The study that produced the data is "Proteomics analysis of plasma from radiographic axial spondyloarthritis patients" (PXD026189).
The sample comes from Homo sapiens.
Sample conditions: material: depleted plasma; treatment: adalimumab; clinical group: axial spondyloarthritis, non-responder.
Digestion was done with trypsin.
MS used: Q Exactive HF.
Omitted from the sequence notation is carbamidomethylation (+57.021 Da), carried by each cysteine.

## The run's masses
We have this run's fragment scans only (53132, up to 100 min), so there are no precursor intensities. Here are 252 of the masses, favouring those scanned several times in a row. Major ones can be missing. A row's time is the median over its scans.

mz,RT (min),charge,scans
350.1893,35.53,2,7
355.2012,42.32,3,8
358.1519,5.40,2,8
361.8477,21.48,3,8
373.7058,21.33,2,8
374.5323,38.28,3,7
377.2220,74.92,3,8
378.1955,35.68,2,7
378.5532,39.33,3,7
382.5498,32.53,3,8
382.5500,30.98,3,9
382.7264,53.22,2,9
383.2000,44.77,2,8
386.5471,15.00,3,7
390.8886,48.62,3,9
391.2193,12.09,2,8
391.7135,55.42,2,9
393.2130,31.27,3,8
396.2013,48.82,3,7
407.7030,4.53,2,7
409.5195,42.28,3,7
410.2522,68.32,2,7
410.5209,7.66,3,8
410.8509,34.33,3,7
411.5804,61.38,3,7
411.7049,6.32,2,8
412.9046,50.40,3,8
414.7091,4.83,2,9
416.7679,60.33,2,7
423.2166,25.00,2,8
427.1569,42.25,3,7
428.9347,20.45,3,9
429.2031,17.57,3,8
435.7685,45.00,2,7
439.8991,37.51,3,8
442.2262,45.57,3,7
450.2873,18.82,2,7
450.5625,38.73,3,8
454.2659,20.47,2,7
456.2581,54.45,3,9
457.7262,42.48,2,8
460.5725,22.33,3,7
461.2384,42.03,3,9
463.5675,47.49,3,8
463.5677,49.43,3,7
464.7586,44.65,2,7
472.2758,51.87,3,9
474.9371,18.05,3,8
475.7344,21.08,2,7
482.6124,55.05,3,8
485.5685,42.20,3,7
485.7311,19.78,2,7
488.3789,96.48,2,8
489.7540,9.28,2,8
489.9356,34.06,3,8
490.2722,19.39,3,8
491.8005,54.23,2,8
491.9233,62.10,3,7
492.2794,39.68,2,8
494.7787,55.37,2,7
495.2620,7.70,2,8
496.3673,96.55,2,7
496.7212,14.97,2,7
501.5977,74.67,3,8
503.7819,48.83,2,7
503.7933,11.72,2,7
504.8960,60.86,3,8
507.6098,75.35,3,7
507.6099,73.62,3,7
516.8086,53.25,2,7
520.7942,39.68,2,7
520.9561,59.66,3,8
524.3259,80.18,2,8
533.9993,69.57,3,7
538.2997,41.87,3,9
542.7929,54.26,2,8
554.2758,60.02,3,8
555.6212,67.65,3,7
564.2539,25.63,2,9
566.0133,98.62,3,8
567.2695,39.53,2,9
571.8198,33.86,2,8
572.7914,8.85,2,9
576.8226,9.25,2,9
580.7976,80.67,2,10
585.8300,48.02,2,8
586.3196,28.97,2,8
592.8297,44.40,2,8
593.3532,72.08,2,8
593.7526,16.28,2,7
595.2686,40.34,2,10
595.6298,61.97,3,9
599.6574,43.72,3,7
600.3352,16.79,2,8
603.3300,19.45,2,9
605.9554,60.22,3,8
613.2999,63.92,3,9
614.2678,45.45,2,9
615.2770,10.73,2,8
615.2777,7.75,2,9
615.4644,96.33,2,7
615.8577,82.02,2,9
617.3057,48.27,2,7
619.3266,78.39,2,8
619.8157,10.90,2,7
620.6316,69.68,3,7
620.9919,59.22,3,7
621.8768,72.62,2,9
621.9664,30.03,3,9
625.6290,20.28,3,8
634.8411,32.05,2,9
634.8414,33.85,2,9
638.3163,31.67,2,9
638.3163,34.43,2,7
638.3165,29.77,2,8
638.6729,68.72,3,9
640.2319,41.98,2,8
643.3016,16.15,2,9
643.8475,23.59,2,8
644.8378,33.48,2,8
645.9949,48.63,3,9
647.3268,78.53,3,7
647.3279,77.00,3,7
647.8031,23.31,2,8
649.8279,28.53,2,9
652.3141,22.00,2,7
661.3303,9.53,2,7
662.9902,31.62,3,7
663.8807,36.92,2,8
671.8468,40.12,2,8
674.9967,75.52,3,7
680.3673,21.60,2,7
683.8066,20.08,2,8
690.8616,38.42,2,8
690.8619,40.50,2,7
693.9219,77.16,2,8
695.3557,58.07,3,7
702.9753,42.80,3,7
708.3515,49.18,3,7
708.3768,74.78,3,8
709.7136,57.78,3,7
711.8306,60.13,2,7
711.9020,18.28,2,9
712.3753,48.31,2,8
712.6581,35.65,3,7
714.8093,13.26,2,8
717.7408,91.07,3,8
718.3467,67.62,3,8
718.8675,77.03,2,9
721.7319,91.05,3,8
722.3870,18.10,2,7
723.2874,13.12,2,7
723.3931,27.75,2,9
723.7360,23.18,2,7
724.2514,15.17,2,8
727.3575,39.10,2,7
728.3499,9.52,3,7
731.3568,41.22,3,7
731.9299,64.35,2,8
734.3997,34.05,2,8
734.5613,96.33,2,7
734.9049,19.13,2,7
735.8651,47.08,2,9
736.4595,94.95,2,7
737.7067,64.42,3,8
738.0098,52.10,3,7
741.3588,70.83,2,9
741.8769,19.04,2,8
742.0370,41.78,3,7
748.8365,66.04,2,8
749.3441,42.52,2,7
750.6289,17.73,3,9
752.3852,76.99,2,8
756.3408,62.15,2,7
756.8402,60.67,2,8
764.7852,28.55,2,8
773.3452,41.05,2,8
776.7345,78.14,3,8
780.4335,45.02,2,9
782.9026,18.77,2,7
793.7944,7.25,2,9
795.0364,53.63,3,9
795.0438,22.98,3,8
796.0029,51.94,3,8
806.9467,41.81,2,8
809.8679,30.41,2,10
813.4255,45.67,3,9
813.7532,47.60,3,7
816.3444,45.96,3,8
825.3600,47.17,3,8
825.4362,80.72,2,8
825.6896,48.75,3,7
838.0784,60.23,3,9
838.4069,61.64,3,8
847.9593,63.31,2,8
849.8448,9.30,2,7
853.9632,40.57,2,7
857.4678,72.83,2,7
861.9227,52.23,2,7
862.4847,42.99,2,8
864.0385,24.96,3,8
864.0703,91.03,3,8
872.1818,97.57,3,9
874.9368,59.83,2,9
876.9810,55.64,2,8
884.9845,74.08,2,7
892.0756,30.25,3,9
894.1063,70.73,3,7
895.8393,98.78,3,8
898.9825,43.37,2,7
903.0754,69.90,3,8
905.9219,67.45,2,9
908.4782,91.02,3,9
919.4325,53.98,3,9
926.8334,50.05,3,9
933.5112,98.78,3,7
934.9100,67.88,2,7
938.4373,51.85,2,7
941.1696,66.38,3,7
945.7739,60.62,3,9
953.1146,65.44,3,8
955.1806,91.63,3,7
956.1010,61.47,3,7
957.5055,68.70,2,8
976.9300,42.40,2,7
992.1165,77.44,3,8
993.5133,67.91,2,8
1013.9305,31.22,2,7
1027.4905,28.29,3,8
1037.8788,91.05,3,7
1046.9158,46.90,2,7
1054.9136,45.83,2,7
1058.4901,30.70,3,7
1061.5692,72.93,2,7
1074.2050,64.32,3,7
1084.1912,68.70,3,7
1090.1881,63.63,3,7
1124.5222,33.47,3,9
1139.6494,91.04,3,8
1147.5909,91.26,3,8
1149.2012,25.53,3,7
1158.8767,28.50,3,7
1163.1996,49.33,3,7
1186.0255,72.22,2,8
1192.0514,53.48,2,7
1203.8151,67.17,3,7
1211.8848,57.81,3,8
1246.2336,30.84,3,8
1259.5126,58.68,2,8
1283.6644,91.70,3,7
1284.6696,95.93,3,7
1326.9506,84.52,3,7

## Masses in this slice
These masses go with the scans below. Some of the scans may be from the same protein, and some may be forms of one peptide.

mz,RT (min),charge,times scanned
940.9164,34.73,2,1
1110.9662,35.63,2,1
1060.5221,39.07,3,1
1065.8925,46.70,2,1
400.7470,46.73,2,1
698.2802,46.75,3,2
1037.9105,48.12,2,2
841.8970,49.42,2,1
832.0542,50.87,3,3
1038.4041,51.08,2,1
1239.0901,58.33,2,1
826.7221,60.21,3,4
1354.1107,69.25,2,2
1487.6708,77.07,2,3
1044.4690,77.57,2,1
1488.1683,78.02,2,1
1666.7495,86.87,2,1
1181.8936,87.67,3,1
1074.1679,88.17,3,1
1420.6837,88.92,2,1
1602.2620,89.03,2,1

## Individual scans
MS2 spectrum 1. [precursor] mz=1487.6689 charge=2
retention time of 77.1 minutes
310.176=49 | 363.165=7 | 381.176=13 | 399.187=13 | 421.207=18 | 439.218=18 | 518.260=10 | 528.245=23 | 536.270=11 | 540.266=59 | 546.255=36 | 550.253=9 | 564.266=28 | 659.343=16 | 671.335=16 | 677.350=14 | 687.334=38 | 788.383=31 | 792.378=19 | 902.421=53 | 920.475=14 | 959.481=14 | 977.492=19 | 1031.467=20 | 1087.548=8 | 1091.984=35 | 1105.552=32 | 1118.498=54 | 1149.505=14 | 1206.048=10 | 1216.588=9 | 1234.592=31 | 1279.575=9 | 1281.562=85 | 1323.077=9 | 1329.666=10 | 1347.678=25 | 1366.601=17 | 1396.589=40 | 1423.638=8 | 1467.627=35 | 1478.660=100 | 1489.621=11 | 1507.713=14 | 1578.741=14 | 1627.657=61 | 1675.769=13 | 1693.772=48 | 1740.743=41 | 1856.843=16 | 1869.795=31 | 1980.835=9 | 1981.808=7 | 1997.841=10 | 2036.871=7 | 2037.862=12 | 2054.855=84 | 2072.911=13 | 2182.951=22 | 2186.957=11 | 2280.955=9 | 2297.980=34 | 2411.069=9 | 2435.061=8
Candidate: ELSSFIDKGQELCADYSENTFTEYK
Reliability: almost certain
Assigned peaks:
y_2	310.176
y_3	439.218
y_4	540.266
y_5	687.334
y_6	788.383
y_7	902.421
y_8	1031.467
y_9	1118.498
y_10	1281.562
y_11	1396.589
y_12	1467.627
y_13	1627.657
y_14	1740.743
y_15	1869.795
y_16	1997.841
y_17	2054.855
y_18	2182.951
y_18++	1091.984
y_19	2297.980
y_19++	1149.505
y_20	2411.069
y_20++	1206.048
y_21++	1279.575
y_22++	1323.077
y_23++	1366.601
b_5	564.266
b_6	677.350
b_7	792.378
b_8	920.475
b_9	977.492
b_10	1105.552
b_11	1234.592
b_12	1347.678
b_13	1507.713
b_14	1578.741
b_15	1693.772
b_16	1856.843
b_18	2072.911
b_19	2186.957
b_21	2435.061
y_3-H2O	421.207
y_19-NH3	2280.955
b_4-H2O	399.187
b_5-H2O	546.255
b_6-H2O	659.343
b_9-H2O	959.481
b_10-H2O	1087.548
b_11-H2O	1216.588
b_12-H2O	1329.666
b_15-H2O	1675.769
a_5	536.270
prec-H2O++	1478.660
internal NTF	363.165

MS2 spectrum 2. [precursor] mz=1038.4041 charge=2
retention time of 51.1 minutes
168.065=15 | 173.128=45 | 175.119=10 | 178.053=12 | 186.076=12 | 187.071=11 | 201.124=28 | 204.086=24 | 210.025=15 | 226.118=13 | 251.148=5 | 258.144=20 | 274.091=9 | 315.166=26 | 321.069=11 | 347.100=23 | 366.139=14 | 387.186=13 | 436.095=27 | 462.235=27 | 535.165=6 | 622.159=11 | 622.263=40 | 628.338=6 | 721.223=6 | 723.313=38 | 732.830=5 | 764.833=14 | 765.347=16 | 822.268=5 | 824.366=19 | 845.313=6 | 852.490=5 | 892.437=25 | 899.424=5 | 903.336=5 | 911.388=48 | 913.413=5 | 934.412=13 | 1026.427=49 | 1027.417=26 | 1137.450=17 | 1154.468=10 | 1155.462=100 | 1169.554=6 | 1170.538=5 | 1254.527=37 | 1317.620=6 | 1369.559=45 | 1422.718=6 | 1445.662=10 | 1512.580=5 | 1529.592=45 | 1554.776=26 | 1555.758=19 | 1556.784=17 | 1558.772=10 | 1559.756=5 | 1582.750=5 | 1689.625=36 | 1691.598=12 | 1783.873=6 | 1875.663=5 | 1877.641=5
Candidate: SLGECCDVEDSTTCFN[Ammonia-loss]AK
Reliability: more likely than not
Assigned peaks:
y_3	315.166
y_4	462.235
y_5	622.263
y_6	723.313
y_7	824.366
y_8	911.388
y_9	1026.427
y_10	1155.462
y_11	1254.527
y_12	1369.559
y_13	1529.592
y_14	1689.625
y_14++	845.313
y_16	1875.663
b_2	201.124
b_3	258.144
b_4	387.186
b_7	822.268
y_10-H2O	1137.450
y_13-NH3	1512.580
b_8-H2O	903.336
a_2	173.128
internal GE	187.071
internal CC	321.069
internal GEC	347.100
internal CCD	436.095
internal CCDV	535.165

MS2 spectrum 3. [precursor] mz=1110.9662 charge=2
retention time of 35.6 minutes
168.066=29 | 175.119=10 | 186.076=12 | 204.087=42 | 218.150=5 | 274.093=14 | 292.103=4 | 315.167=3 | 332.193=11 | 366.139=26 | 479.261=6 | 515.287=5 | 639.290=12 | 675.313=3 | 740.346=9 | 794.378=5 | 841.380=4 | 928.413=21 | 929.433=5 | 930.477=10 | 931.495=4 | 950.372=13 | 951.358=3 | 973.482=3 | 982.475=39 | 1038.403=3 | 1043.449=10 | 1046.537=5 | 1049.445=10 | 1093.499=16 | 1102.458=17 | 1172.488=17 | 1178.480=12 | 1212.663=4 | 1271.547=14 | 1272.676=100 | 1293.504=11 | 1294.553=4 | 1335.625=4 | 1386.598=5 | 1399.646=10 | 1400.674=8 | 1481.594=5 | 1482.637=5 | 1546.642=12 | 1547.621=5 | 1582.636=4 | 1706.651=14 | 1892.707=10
Candidate: KSLGECCDVEDSTTCFNAK
Reliability: almost certain
Assigned peaks:
y_2	218.150
y_3	332.193
y_4	479.261
y_5	639.290
y_6	740.346
y_7	841.380
y_8	928.413
y_9	1043.449
y_10	1172.488
y_11	1271.547
y_12	1386.598
y_13	1546.642
y_14	1706.651
y_16	1892.707
b_5	515.287
b_6	675.313
b_8	950.372
b_9	1049.445
b_10	1178.480
b_11	1293.504
b_13	1481.594
b_14	1582.636
y_3-NH3	315.167
y_18-NH3++	1038.403
prec-NH3++	1102.458

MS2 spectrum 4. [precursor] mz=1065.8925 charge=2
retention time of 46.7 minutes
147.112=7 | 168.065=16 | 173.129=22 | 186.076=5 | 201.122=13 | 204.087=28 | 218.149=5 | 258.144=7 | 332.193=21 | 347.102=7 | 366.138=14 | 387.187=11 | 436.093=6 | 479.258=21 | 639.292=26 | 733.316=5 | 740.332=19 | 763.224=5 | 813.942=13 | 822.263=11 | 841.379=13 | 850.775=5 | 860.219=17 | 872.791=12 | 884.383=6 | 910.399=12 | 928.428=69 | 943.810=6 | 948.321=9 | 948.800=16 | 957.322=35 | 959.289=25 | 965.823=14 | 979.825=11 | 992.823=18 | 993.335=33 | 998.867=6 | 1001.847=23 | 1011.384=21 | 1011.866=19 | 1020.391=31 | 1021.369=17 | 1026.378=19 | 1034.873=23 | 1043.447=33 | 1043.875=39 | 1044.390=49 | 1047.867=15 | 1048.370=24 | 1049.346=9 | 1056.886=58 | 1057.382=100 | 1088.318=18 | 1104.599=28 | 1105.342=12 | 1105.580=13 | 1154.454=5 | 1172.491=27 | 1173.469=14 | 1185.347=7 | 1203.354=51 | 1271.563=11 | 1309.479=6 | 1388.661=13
Against scan 3, the neutral mass is about 90.15 Da lighter. Recurring here: that scan's y_4, y_5, y_6, y_7, y_8, y_9, y_10 and y_11. Shifted by that mass: scan 3's b_8 to 860.219 (b_7 here), b_9 to 959.289 (b_8 here), b_10 to 1088.318 (b_9 here), b_11 to 1203.354 (b_10 here).
Candidate: SLGECCDVEDSTTCFNAK with a calcium ion in place of two protons (+37.947 Da); the site is not settled
Reliability: highly likely
Assigned peaks:
y_1	147.112
y_2	218.149
y_3	332.193
y_4	479.258
y_5	639.292
y_6	740.332
y_7	841.379
y_8	928.428
y_9	1043.447
y_10	1172.491
y_11	1271.563
y_14++	872.791
y_16++	965.823
b_2	201.122
b_3	258.144
b_4	387.187
b_7	860.219
b_8	959.289
b_9	1088.318
b_10	1203.354
y_8-H2O	910.399
y_16-NH3++	957.322
b_10-H2O	1185.347
a_2	173.129
prec-H2O++	1056.886
prec-NH3++	1057.382
internal GEC	347.102

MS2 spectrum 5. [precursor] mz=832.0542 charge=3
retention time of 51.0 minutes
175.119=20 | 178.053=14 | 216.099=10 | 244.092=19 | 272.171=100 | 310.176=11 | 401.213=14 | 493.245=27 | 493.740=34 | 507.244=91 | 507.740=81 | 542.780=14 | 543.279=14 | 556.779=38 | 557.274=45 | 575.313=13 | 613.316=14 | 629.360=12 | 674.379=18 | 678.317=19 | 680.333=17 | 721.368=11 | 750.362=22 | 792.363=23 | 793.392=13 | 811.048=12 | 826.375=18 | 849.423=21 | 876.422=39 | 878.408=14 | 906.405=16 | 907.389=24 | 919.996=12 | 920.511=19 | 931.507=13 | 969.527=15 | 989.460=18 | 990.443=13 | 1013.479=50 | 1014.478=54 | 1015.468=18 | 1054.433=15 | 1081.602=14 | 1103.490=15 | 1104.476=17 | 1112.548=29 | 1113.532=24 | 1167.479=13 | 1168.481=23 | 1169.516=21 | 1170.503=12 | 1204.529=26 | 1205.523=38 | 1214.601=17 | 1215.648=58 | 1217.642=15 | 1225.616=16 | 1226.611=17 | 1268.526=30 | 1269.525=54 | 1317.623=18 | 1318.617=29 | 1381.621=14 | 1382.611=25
Candidate: DQTIRFDHVITN[Deamidated]M[Oxidation]NNNYEPR
Reliability: about even
Alternatives: DQTIRFDHVITNM[Oxidation]N[Deamidated]NNYEPR - less likely; DQTIRFDHVITNM[Oxidation]NNNYEPR with an M+1 precursor - less likely
Assigned peaks for the leading candidate:
y_1	175.119
y_2	272.171
y_3	401.213
y_5	678.317
y_6	792.363
y_7	906.405
y_9	1168.481
y_10	1269.525
y_11	1382.611
b_2	244.092
b_7	876.422
b_8	1013.479
b_8++	507.244
b_9	1112.548
b_9++	556.779
b_10	1225.616
b_10++	613.316
b_12++	721.368
y_9-CH4SO	1104.476
y_10-CH4SO	1205.523
b_18-NH3++	1103.490
a_2	216.099
prec-NH3+++	826.375
b_8 M+1	1014.478
b_10 M+1	1226.611

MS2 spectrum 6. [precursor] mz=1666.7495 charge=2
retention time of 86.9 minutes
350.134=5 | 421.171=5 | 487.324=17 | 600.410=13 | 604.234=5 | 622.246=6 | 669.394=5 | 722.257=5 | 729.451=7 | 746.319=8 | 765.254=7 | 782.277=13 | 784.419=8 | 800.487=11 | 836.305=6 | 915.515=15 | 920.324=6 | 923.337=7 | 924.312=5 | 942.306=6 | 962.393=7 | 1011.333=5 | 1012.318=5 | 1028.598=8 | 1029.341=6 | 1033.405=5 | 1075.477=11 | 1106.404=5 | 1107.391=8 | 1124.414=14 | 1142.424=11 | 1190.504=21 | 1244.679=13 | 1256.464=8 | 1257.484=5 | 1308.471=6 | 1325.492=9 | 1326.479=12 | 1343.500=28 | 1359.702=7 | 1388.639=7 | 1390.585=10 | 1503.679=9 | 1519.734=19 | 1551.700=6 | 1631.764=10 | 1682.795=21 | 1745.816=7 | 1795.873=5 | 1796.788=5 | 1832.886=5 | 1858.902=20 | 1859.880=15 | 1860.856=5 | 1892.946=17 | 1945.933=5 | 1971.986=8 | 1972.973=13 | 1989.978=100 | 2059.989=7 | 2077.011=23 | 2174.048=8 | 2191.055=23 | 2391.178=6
Candidate: SDFASNCCSINSPPLYCDSEIDAELKNIL
Reliability: almost certain
Assigned peaks:
y_4	487.324
y_5	600.410
y_6	729.451
y_7	800.487
y_8	915.515
y_9	1028.598
y_11	1244.679
y_12	1359.702
y_13	1519.734
y_14	1682.795
y_15	1795.873
y_16	1892.946
y_17	1989.978
y_18	2077.011
y_19	2191.055
y_21	2391.178
b_3	350.134
b_4	421.171
b_6	622.246
b_7	782.277
b_8	942.306
b_9	1029.341
b_10	1142.424
b_11	1256.464
b_12	1343.500
y_17-H2O	1971.986
y_17-NH3	1972.973
y_18-NH3	2059.989
y_19-NH3	2174.048
b_6-H2O	604.234
b_7-NH3	765.254
b_9-H2O	1011.333
b_9-NH3	1012.318
b_10-H2O	1124.414
b_12-H2O	1325.492
b_12-NH3	1326.479
internal PPLYCD	746.319

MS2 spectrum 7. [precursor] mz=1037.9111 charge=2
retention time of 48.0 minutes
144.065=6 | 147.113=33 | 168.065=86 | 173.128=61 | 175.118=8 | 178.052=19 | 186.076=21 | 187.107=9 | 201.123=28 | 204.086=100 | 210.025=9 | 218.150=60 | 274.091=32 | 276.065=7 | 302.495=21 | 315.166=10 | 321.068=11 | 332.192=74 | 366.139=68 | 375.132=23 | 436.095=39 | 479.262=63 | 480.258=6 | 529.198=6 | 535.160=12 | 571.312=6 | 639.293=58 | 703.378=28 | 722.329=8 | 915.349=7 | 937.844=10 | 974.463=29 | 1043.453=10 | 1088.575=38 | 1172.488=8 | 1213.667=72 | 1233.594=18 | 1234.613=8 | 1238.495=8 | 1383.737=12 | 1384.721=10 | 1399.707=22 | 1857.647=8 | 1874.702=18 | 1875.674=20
Candidate: SLGE[Dehydrated]CCDVEDSTTCFNAK
Reliability: about even
Alternatives: SLGECCD[Dehydrated]VEDSTTCFNAK - less likely
The site of the modification is ambiguous.
Assigned peaks for the leading candidate:
y_1	147.113
y_2	218.150
y_3	332.192
y_4	479.262
y_5	639.293
y_9	1043.453
y_10	1172.488
y_16	1874.702
y_16++	937.844
b_2	201.123
b_16	1857.647
y_3-NH3	315.166
y_6-H2O	722.329
a_2	173.128
internal CDV	375.132
internal CCD	436.095
internal CCDV	535.160

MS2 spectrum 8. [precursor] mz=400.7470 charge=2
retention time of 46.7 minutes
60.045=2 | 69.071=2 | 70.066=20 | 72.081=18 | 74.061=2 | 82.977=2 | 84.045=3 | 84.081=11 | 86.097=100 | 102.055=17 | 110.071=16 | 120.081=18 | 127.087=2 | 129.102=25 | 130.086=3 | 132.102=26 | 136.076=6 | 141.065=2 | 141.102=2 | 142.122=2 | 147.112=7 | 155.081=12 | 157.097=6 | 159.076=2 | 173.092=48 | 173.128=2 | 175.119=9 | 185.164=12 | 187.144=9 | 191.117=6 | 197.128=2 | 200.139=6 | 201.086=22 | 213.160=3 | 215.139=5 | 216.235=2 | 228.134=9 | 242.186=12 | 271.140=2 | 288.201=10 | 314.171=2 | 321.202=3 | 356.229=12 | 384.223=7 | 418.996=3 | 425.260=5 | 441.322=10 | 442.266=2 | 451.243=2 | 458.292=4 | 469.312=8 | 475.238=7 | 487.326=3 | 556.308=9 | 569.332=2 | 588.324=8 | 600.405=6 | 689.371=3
Candidate: AELKNIL
Reliability: highly likely
Assigned peaks:
y_1	132.102
y_4	487.326
y_5	600.405
b_2	201.086
b_3	314.171
b_4	442.266
b_5	556.308
y_4-H2O	469.312
y_6-H2O++	356.229
a_2	173.092
internal NI-CO	200.139
internal NI	228.134
internal LK	242.186
E-H2O immonium	84.045
K-NH3 immonium	84.081
L/I immonium	86.097
E immonium	102.055

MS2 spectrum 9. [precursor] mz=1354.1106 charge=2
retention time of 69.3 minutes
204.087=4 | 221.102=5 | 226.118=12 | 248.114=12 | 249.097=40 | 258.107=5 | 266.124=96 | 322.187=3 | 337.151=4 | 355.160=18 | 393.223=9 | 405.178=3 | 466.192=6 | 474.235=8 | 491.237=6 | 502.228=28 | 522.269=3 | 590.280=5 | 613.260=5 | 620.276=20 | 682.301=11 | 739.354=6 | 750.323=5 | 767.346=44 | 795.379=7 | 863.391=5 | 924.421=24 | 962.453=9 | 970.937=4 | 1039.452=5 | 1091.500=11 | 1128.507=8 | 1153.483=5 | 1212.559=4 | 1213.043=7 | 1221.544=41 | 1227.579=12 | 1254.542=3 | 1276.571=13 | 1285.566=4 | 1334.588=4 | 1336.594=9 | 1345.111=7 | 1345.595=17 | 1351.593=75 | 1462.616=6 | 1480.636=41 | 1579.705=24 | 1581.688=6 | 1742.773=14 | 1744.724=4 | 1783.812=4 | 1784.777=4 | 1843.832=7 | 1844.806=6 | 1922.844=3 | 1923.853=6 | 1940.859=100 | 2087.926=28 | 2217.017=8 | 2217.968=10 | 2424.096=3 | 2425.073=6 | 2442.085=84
Candidate: HQPQEFPTYVEPTNDEICEAFR
Reliability: almost certain
Assigned peaks:
y_2	322.187
y_3	393.223
y_4	522.269
y_5	682.301
y_6	795.379
y_7	924.421
y_8	1039.452
y_9	1153.483
y_10	1254.542
y_11	1351.593
y_12	1480.636
y_13	1579.705
y_14	1742.773
y_15	1843.832
y_16	1940.859
y_16++	970.937
y_17	2087.926
y_20	2442.085
y_20++	1221.544
y_21++	1285.566
b_2	266.124
b_4	491.237
b_5	620.276
b_6	767.346
b_9	1128.507
b_10	1227.579
b_15	1783.812
y_12-H2O	1462.616
y_16-H2O	1922.844
y_16-NH3	1923.853
y_20-H2O	2424.096
y_20-NH3	2425.073
y_20-H2O++	1212.559
y_20-NH3++	1213.043
y_21-H2O++	1276.571
b_2-H2O	248.114
b_2-NH3	249.097
b_6-NH3	750.323
a_6	739.354
prec-H2O++	1345.111
prec-NH3++	1345.595
internal QP	226.118
internal QE	258.107
internal PQE-H2O	337.151
internal PQE	355.160
internal QEF	405.178
internal PQEF	502.228
internal PTYVE	590.280

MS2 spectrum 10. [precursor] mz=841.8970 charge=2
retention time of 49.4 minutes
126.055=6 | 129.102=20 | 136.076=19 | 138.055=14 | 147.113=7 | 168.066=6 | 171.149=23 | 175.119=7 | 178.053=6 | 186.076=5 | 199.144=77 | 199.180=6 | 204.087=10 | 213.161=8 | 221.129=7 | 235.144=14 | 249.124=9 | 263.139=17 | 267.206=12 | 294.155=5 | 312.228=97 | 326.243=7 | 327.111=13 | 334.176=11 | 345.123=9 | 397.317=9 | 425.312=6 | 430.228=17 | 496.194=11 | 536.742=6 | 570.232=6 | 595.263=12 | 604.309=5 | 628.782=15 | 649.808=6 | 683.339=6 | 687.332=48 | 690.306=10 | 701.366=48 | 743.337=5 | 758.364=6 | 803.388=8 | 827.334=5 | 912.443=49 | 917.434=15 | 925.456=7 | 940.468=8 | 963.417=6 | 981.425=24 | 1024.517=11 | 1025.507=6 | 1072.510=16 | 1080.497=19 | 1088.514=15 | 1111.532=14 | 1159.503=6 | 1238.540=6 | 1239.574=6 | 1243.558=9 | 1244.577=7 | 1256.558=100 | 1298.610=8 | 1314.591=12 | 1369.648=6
Candidate: ISARSGEGISEM[Oxidation]WDK with an M+1 precursor
Reliability: less likely
Alternatives: ISARSGEGISEMW[Oxidation]DK with an M+1 precursor - less likely
The site of the modification is ambiguous.
Assigned peaks for the leading candidate:
y_1	147.113
y_4	595.263
y_8	981.425
b_7	701.366
y_1-H2O	129.102
y_8-CH4SO	917.434
y_8-H2O	963.417
b_7-H2O	683.339
b_10-H2O	940.468

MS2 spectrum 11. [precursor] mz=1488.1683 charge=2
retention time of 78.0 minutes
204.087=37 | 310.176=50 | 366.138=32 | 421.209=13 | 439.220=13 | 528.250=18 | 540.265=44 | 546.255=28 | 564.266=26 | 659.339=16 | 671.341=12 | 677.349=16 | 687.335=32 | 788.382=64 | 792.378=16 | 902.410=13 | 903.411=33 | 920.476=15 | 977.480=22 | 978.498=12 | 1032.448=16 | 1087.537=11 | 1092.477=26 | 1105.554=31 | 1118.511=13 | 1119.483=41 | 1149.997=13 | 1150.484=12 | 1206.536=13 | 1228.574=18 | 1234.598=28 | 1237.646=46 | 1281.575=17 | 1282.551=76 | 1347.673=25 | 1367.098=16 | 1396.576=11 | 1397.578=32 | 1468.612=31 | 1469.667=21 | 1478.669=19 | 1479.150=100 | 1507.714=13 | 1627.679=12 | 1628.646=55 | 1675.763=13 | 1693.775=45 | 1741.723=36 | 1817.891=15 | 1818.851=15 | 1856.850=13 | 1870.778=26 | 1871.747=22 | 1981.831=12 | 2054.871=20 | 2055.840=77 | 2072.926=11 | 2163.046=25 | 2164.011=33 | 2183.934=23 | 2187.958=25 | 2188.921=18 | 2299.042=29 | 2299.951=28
Against scan 1, the neutral mass is about 1.00 Da heavier. Shared peaks include scan 1's b_15, b_16, b_18, y_2, y_3, y_4, y_5 and y_6. Shifted by that mass: scan 1's b_19 to 2187.958, y_7 to 903.411, y_8 to 1032.448, y_9 to 1119.483, y_10 to 1282.551.
Candidate: ELSSFIDKGQELCADYSEN[Deamidated]TFTEYK
Reliability: almost certain
Assigned peaks:
y_2	310.176
y_3	439.220
y_4	540.265
y_5	687.335
y_6	788.382
y_7	903.411
y_8	1032.448
y_9	1119.483
y_10	1282.551
y_11	1397.578
y_12	1468.612
y_13	1628.646
y_14	1741.723
y_15	1870.778
y_17	2055.840
y_18	2183.934
y_18++	1092.477
y_19++	1149.997
y_20++	1206.536
y_23++	1367.098
b_5	564.266
b_6	677.349
b_7	792.378
b_8	920.476
b_10	1105.554
b_11	1234.598
b_12	1347.673
b_13	1507.714
b_15	1693.775
b_16	1856.850
b_18	2072.926
b_19	2187.958
y_3-H2O	421.209
b_5-H2O	546.255
b_6-H2O	659.339
b_10-H2O	1087.537
b_15-H2O	1675.763
prec-H2O++	1479.150

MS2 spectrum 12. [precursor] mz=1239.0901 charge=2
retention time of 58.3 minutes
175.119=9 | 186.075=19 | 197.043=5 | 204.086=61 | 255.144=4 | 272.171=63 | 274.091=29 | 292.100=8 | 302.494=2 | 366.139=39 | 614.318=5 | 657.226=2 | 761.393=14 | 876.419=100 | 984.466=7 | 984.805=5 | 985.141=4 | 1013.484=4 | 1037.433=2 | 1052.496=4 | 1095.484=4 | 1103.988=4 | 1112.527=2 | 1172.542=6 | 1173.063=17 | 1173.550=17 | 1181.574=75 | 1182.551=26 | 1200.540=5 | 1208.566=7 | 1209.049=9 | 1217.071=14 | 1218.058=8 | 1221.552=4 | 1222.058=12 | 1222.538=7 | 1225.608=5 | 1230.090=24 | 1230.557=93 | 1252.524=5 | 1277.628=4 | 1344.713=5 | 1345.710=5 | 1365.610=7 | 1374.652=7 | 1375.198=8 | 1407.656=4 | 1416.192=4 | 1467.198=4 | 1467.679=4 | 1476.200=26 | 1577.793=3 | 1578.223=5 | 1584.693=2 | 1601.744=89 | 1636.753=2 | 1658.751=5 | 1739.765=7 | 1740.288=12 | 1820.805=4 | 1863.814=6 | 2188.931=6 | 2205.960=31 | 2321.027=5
Candidate: DQTIRFDHVITNMNNNYEPR
Reliability: almost certain
Assigned peaks:
y_1	175.119
y_2	272.171
y_8	1037.433
y_10	1252.524
y_11	1365.610
y_13	1601.744
y_15	1863.814
y_19++	1181.574
b_5	614.318
b_6	761.393
b_7	876.419
b_8	1013.484
b_9	1112.527
b_10	1225.608
b_18	2205.960
y_2-NH3	255.144
y_13-NH3	1584.693
y_19-H2O++	1172.542
y_19-NH3++	1173.063
b_18-NH3	2188.931
prec-H2O++	1230.090
prec-NH3++	1230.557

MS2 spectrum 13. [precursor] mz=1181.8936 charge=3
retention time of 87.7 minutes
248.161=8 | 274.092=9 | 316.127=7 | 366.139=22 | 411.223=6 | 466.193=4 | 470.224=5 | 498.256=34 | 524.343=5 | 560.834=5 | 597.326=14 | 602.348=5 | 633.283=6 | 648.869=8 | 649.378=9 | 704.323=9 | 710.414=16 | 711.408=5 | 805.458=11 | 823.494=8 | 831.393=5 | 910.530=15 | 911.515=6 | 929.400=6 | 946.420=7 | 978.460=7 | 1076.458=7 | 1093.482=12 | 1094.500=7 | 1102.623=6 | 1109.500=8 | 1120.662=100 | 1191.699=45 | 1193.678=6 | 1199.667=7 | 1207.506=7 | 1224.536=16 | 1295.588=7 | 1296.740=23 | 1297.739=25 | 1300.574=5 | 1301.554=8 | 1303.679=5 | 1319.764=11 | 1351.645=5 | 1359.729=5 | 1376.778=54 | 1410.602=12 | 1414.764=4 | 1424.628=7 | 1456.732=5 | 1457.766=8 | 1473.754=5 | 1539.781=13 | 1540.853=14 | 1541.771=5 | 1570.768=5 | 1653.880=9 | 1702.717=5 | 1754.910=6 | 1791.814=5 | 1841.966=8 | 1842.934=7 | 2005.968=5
Candidate: DPKEYANQFMWEYSTNYGQAPLSLLVSYTK
Reliability: almost certain
Assigned peaks:
y_2	248.161
y_3	411.223
y_4	498.256
y_5	597.326
y_6	710.414
y_7	823.494
y_8	910.530
y_10	1120.662
y_10++	560.834
y_11	1191.699
y_12	1319.764
y_13	1376.778
y_15	1653.880
y_16	1754.910
y_17	1841.966
b_4	470.224
b_5	633.283
b_6	704.323
b_8	946.420
b_9	1093.482
b_10	1224.536
b_11	1410.602
b_13	1702.717
b_8-NH3	929.400
b_9-NH3	1076.458
b_10-NH3	1207.506
internal WE	316.127
internal YSTN	466.193
internal PLSLL	524.343

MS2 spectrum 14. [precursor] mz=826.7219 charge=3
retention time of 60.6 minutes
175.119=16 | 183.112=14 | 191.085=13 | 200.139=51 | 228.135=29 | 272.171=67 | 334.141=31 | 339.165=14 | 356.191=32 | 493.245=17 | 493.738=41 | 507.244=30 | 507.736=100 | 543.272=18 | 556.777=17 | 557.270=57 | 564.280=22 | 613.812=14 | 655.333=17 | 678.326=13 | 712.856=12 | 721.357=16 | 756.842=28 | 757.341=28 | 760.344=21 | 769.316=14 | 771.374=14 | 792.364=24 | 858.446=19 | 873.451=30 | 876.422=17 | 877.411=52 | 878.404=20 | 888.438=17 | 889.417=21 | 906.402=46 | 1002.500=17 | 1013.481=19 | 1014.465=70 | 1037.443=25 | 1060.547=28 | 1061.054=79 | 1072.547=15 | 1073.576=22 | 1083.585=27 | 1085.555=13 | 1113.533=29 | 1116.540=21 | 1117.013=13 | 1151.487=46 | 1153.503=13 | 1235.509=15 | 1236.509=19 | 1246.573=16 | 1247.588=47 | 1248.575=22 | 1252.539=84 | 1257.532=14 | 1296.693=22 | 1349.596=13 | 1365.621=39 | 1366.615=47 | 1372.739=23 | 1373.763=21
Against scan 12, the neutral mass is about 0.98 Da heavier. Shared peaks include that scan's y_1, y_2, y_8, y_10 and y_11. Moved by the same mass: that scan's b_7 to 877.411, b_8 to 1014.465.
Candidate: DQ[Deamidated]TIRFDHVITNMNNNYEPR
Reliability: highly likely
Assigned peaks:
y_1	175.119
y_2	272.171
y_4	564.280
y_5	678.326
y_6	792.364
y_7	906.402
y_8	1037.443
y_9	1151.487
y_10	1252.539
y_11	1365.621
b_7	877.411
b_8	1014.465
b_8++	507.736
b_9	1113.533
b_9++	557.270
b_10++	613.812
b_12++	721.357
y_10-NH3	1235.509
b_11-H2O++	655.333
y_10-NH3 M+1	1236.509
y_11 M+1	1366.615

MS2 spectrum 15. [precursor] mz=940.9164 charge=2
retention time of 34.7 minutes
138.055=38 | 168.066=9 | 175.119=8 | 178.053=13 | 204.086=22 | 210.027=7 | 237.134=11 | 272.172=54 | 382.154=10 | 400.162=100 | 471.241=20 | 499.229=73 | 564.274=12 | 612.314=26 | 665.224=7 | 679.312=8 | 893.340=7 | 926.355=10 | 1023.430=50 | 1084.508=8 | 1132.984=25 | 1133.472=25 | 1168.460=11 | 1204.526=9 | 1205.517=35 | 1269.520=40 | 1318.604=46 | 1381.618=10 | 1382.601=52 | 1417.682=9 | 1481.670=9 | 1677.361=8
Compared with scan 14, the neutral mass is about 597.33 Da lighter. Recurring here: that scan's y_1, y_2 and y_4.
Candidate: FDHVITNM[Oxidation]NNN[Deamidated]YEPR
Reliability: more likely than not
Alternatives: FDHVITNM[Oxidation]N[Deamidated]NNYEPR - less likely; FDHVITNM[Oxidation]NN[Deamidated]NYEPR - less likely; FDHVITN[Deamidated]M[Oxidation]NNNYEPR - less likely
The site of the modification is ambiguous.
Assigned peaks for the leading candidate:
y_1	175.119
y_2	272.172
y_4	564.274
y_9	1168.460
y_10	1269.520
y_11	1382.601
y_12	1481.670
b_3	400.162
b_4	499.229
b_5	612.314
y_10-CH4SO	1205.517
y_11-CH4SO	1318.604
b_3-H2O	382.154
internal HV	237.134

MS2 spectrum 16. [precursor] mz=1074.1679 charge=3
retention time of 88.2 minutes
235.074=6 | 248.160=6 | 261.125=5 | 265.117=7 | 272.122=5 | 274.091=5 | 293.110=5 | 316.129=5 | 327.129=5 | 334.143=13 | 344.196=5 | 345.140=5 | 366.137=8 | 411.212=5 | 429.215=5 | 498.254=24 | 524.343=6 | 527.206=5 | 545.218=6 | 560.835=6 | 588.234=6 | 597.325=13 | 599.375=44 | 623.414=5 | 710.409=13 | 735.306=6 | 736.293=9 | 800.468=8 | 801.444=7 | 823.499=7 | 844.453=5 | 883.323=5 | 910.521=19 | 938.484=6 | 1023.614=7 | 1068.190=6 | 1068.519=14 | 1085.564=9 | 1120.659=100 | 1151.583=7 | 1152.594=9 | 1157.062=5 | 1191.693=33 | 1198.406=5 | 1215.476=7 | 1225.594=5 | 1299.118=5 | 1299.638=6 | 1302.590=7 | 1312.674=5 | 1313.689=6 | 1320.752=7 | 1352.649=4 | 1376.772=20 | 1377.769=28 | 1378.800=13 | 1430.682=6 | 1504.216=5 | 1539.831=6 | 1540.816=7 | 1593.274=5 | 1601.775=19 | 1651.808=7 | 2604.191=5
Candidate: EYANQFM[Oxidation]WEYSTNYGQAPLSLLVSYTK with an M+1 precursor
Reliability: about even
Alternatives: EYANQFM[Oxidation]WEYSTNYGQ[Deamidated]APLSLLVSYTK - less likely; EYANQFM[Oxidation]WEYSTN[Deamidated]YGQAPLSLLVSYTK - less likely; EYANQFMW[Oxidation]EYSTNYGQ[Deamidated]APLSLLVSYTK - less likely
Assigned peaks for the leading candidate:
y_2	248.160
y_4	498.254
y_5	597.325
y_6	710.409
y_7	823.499
y_8	910.521
y_9	1023.614
y_10	1120.659
y_10++	560.835
y_11	1191.693
y_13	1376.772
y_14	1539.831
b_2	293.110
b_9	1215.476
y_20-H2O++	1151.583
y_21-NH3++	1225.594
y_22-NH3++	1299.118
b_5-H2O	588.234
b_6-H2O	735.306
b_6-NH3	736.293
b_7-NH3	883.323
a_2	265.117
internal WE	316.129
internal PLSLL	524.343
internal PLSLLV	623.414
y_13 M+1	1377.769

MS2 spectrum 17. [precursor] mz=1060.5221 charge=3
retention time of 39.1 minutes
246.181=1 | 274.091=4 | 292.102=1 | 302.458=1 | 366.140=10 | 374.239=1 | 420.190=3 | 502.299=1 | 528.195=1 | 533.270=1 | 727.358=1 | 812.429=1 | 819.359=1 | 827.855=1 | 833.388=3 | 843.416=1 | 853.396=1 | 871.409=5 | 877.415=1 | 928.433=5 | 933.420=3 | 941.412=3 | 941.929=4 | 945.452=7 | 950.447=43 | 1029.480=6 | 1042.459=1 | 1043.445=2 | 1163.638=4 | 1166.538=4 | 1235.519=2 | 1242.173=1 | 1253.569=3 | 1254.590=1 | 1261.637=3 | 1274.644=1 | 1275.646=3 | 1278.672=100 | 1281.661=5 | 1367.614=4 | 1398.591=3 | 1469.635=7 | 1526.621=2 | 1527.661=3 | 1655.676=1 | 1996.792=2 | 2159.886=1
Candidate: no reliable match

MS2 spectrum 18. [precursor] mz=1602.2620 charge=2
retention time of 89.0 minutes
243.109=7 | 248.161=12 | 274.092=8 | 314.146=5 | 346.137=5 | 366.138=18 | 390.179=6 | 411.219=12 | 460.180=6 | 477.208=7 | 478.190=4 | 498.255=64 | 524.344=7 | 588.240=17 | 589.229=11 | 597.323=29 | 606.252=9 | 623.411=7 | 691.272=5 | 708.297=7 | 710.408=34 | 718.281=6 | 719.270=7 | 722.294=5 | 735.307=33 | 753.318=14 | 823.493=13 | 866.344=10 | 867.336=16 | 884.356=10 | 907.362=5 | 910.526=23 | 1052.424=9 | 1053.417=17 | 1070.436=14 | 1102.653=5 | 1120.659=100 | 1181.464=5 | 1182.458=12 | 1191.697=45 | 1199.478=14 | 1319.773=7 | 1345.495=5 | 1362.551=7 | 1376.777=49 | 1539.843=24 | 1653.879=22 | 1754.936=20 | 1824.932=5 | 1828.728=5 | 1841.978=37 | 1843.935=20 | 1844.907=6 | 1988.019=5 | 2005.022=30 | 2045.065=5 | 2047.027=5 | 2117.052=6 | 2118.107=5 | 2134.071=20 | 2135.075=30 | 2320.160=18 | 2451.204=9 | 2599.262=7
Against scan 13, this peptide measures about 340.15 Da lighter. Shared peaks include scan 13's y_8, y_10, y_11, y_12, y_13, y_15, y_16 and y_17. Moved by the same mass: that scan's b_9 to 753.318 (b_6 here), b_11 to 1070.436 (b_8 here), b_13 to 1362.551 (b_10 here).
Candidate: EYANQFMWEYSTNYGQAPLSLLVSYTK
Reliability: almost certain
Assigned peaks:
y_2	248.161
y_3	411.219
y_4	498.255
y_5	597.323
y_6	710.408
y_7	823.493
y_8	910.526
y_10	1120.659
y_11	1191.697
y_12	1319.773
y_13	1376.777
y_14	1539.843
y_15	1653.879
y_16	1754.936
y_17	1841.978
y_18	2005.022
y_19	2134.071
y_20	2320.160
y_21	2451.204
b_4	478.190
b_5	606.252
b_6	753.318
b_7	884.356
b_8	1070.436
b_9	1199.478
b_10	1362.551
y_10-H2O	1102.653
y_17-NH3	1824.932
y_18-NH3	1988.019
y_19-NH3	2117.052
b_3-H2O	346.137
b_4-H2O	460.180
b_5-H2O	588.240
b_5-NH3	589.229
b_6-H2O	735.307
b_7-H2O	866.344
b_7-NH3	867.336
b_8-H2O	1052.424
b_8-NH3	1053.417
b_9-H2O	1181.464
b_9-NH3	1182.458
internal NQ	243.109
internal ANQ	314.146
internal NQF	390.179
internal YANQ	477.208
internal PLSLL	524.344
internal PLSLLV	623.411
y_19 M+1	2135.075

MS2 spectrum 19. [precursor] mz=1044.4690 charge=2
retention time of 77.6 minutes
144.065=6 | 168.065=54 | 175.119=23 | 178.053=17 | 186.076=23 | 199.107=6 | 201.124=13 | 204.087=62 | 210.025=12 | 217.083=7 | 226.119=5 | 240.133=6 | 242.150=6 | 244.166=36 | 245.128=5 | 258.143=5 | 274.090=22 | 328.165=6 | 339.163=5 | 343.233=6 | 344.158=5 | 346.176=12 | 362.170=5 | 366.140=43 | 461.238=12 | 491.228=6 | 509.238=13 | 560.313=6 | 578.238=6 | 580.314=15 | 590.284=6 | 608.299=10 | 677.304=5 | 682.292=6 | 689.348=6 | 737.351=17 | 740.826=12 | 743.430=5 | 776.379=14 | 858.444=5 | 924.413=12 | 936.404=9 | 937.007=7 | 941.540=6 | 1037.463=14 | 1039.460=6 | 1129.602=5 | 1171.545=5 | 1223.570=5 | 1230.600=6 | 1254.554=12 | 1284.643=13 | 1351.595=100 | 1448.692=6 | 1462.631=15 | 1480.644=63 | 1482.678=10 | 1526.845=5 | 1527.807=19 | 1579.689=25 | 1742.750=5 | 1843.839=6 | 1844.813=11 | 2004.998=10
Relative to scan 9, this peptide measures about 619.28 Da lighter. Shared peaks include that scan's y_7, y_8, y_10, y_11, y_12, y_13, y_14 and y_15. Shifted by that mass: scan 9's b_10 to 608.299 (b_5 here).
Candidate: FPTYVEPTNDEICEAFR
Reliability: almost certain
Assigned peaks:
y_1	175.119
y_5	682.292
y_7	924.413
y_8	1039.460
y_10	1254.554
y_11	1351.595
y_12	1480.644
y_12++	740.826
y_13	1579.689
y_14	1742.750
y_15	1843.839
b_2	245.128
b_3	346.176
b_4	509.238
b_5	608.299
b_6	737.351
y_12-H2O	1462.631
b_3-H2O	328.165
b_4-H2O	491.228
a_5	580.314
internal PTY-H2O	344.158
internal PTY	362.170
internal PTYV	461.238
internal PTYVE	590.284

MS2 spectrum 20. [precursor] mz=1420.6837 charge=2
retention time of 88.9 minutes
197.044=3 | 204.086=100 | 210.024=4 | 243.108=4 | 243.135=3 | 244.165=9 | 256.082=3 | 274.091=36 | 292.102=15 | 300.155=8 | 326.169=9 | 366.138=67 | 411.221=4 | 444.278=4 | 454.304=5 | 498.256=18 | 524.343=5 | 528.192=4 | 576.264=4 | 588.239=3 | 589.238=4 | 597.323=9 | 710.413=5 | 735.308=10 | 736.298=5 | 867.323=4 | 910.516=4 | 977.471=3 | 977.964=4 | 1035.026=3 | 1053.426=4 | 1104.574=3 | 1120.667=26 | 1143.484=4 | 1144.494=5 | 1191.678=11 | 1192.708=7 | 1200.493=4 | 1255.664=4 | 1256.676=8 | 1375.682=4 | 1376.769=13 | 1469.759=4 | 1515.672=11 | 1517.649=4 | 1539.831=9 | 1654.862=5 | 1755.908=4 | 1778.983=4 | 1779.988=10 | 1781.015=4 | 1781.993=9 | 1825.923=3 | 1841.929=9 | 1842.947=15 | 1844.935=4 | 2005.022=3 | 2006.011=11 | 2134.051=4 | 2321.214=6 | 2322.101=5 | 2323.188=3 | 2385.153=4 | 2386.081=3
Against scan 18, the neutral mass is about 363.16 Da lighter. The peaks in common include that scan's y_6, y_8, y_10, y_11, y_13, y_14, y_18 and y_19.
Candidate: NQFMWEYSTNYGQAPLSLLVSYTK
Reliability: almost certain
Assigned peaks:
y_3	411.221
y_4	498.256
y_5	597.323
y_6	710.413
y_8	910.516
y_10	1120.667
y_11	1191.678
y_13	1376.769
y_14	1539.831
y_17	1841.929
y_18	2005.022
y_19	2134.051
b_2	243.108
internal PLSLL	524.343
y_17 M+1	1842.947

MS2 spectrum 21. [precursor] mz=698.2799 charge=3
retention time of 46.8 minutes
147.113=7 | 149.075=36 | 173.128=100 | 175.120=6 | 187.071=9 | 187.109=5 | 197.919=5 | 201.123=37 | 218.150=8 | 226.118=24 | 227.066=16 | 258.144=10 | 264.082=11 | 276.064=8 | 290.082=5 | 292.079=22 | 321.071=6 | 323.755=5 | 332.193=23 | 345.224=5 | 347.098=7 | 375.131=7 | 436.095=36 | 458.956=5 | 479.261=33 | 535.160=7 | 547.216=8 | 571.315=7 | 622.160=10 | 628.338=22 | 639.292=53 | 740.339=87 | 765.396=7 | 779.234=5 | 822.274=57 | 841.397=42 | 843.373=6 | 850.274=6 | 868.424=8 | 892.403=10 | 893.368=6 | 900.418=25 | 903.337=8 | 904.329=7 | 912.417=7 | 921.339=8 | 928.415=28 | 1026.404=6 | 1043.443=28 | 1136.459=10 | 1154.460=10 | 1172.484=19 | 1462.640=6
Relative to scan 4, this peptide measures about 37.95 Da lighter. The peaks in common include that scan's y_3, y_4, y_5, y_6, y_7, y_8, y_9 and y_10. Moved by the same mass: that scan's b_7 to 822.274, b_8 to 921.339.
Candidate: SLGECCDVEDSTTCFNAK
Reliability: almost certain
Assigned peaks:
y_1	147.113
y_2	218.150
y_3	332.193
y_4	479.261
y_5	639.292
y_6	740.339
y_7	841.397
y_8	928.415
y_9	1043.443
y_10	1172.484
b_2	201.123
b_3	258.144
b_5	547.216
b_7	822.274
b_8	921.339
b_8-H2O	903.337
a_2	173.128
internal GE	187.071
internal CD	276.064
internal EC	290.082
internal CC	321.071
internal CDV	375.131
internal CCD	436.095
internal CCDV	535.160

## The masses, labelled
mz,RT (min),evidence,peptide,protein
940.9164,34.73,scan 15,FDHVITNM[Oxidation]NNN[Deamidated]YEPR (site uncertain),C1QB
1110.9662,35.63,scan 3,KSLGECCDVEDSTTCFNAK,GC
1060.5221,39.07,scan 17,not assigned,-
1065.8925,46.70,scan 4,SLGECCDVEDSTTCFNAK with a calcium ion in place of two protons (+37.947 Da) (unlocalised),GC
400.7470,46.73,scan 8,AELKNIL,GC
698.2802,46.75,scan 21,SLGECCDVEDSTTCFNAK,GC
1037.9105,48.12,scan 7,SLGE[Dehydrated]CCDVEDSTTCFNAK (site uncertain),GC
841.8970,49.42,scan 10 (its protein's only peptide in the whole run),ISARSGEGISEM[Oxidation]WDK with an M+1 precursor (only a guess),"MMAA, if the peptide is right (rests on one peptide)"
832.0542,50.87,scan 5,DQTIRFDHVITN[Deamidated]M[Oxidation]NNNYEPR (modification uncertain),C1QB
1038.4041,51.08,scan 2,SLGECCDVEDSTTCFN[Ammonia-loss]AK (uncertain),"GC, if the peptide is right"
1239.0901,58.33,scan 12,DQTIRFDHVITNMNNNYEPR,C1QB
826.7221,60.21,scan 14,DQ[Deamidated]TIRFDHVITNMNNNYEPR,C1QB
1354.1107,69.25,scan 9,HQPQEFPTYVEPTNDEICEAFR,GC
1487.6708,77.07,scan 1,ELSSFIDKGQELCADYSENTFTEYK,GC
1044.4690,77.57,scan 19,FPTYVEPTNDEICEAFR,GC
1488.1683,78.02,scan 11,ELSSFIDKGQELCADYSEN[Deamidated]TFTEYK,GC
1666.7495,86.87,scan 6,SDFASNCCSINSPPLYCDSEIDAELKNIL,GC
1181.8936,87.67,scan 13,DPKEYANQFMWEYSTNYGQAPLSLLVSYTK,GC
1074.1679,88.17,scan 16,EYANQFM[Oxidation]WEYSTNYGQAPLSLLVSYTK with an M+1 precursor (modification uncertain),GC
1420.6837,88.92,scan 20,NQFMWEYSTNYGQAPLSLLVSYTK,GC
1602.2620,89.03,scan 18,EYANQFMWEYSTNYGQAPLSLLVSYTK,GC

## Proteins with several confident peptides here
- Scans 1, 3, 4, 6, 7, 8, 9, 11, 13, 16, 18, 19, 20 and 21: 10 peptides of Vitamin D-binding protein (GC, P02774). These scans cover residues 128-149, 151-180, 370-388, 395-419 and 446-474 of its 474 residues. Scan 2 may belong here too.
- Scans 5, 12, 14 and 15: 2 peptides of Complement C1q subcomponent subunit B (C1QB, P02746). These scans cover residues 137-156 of its 253 residues.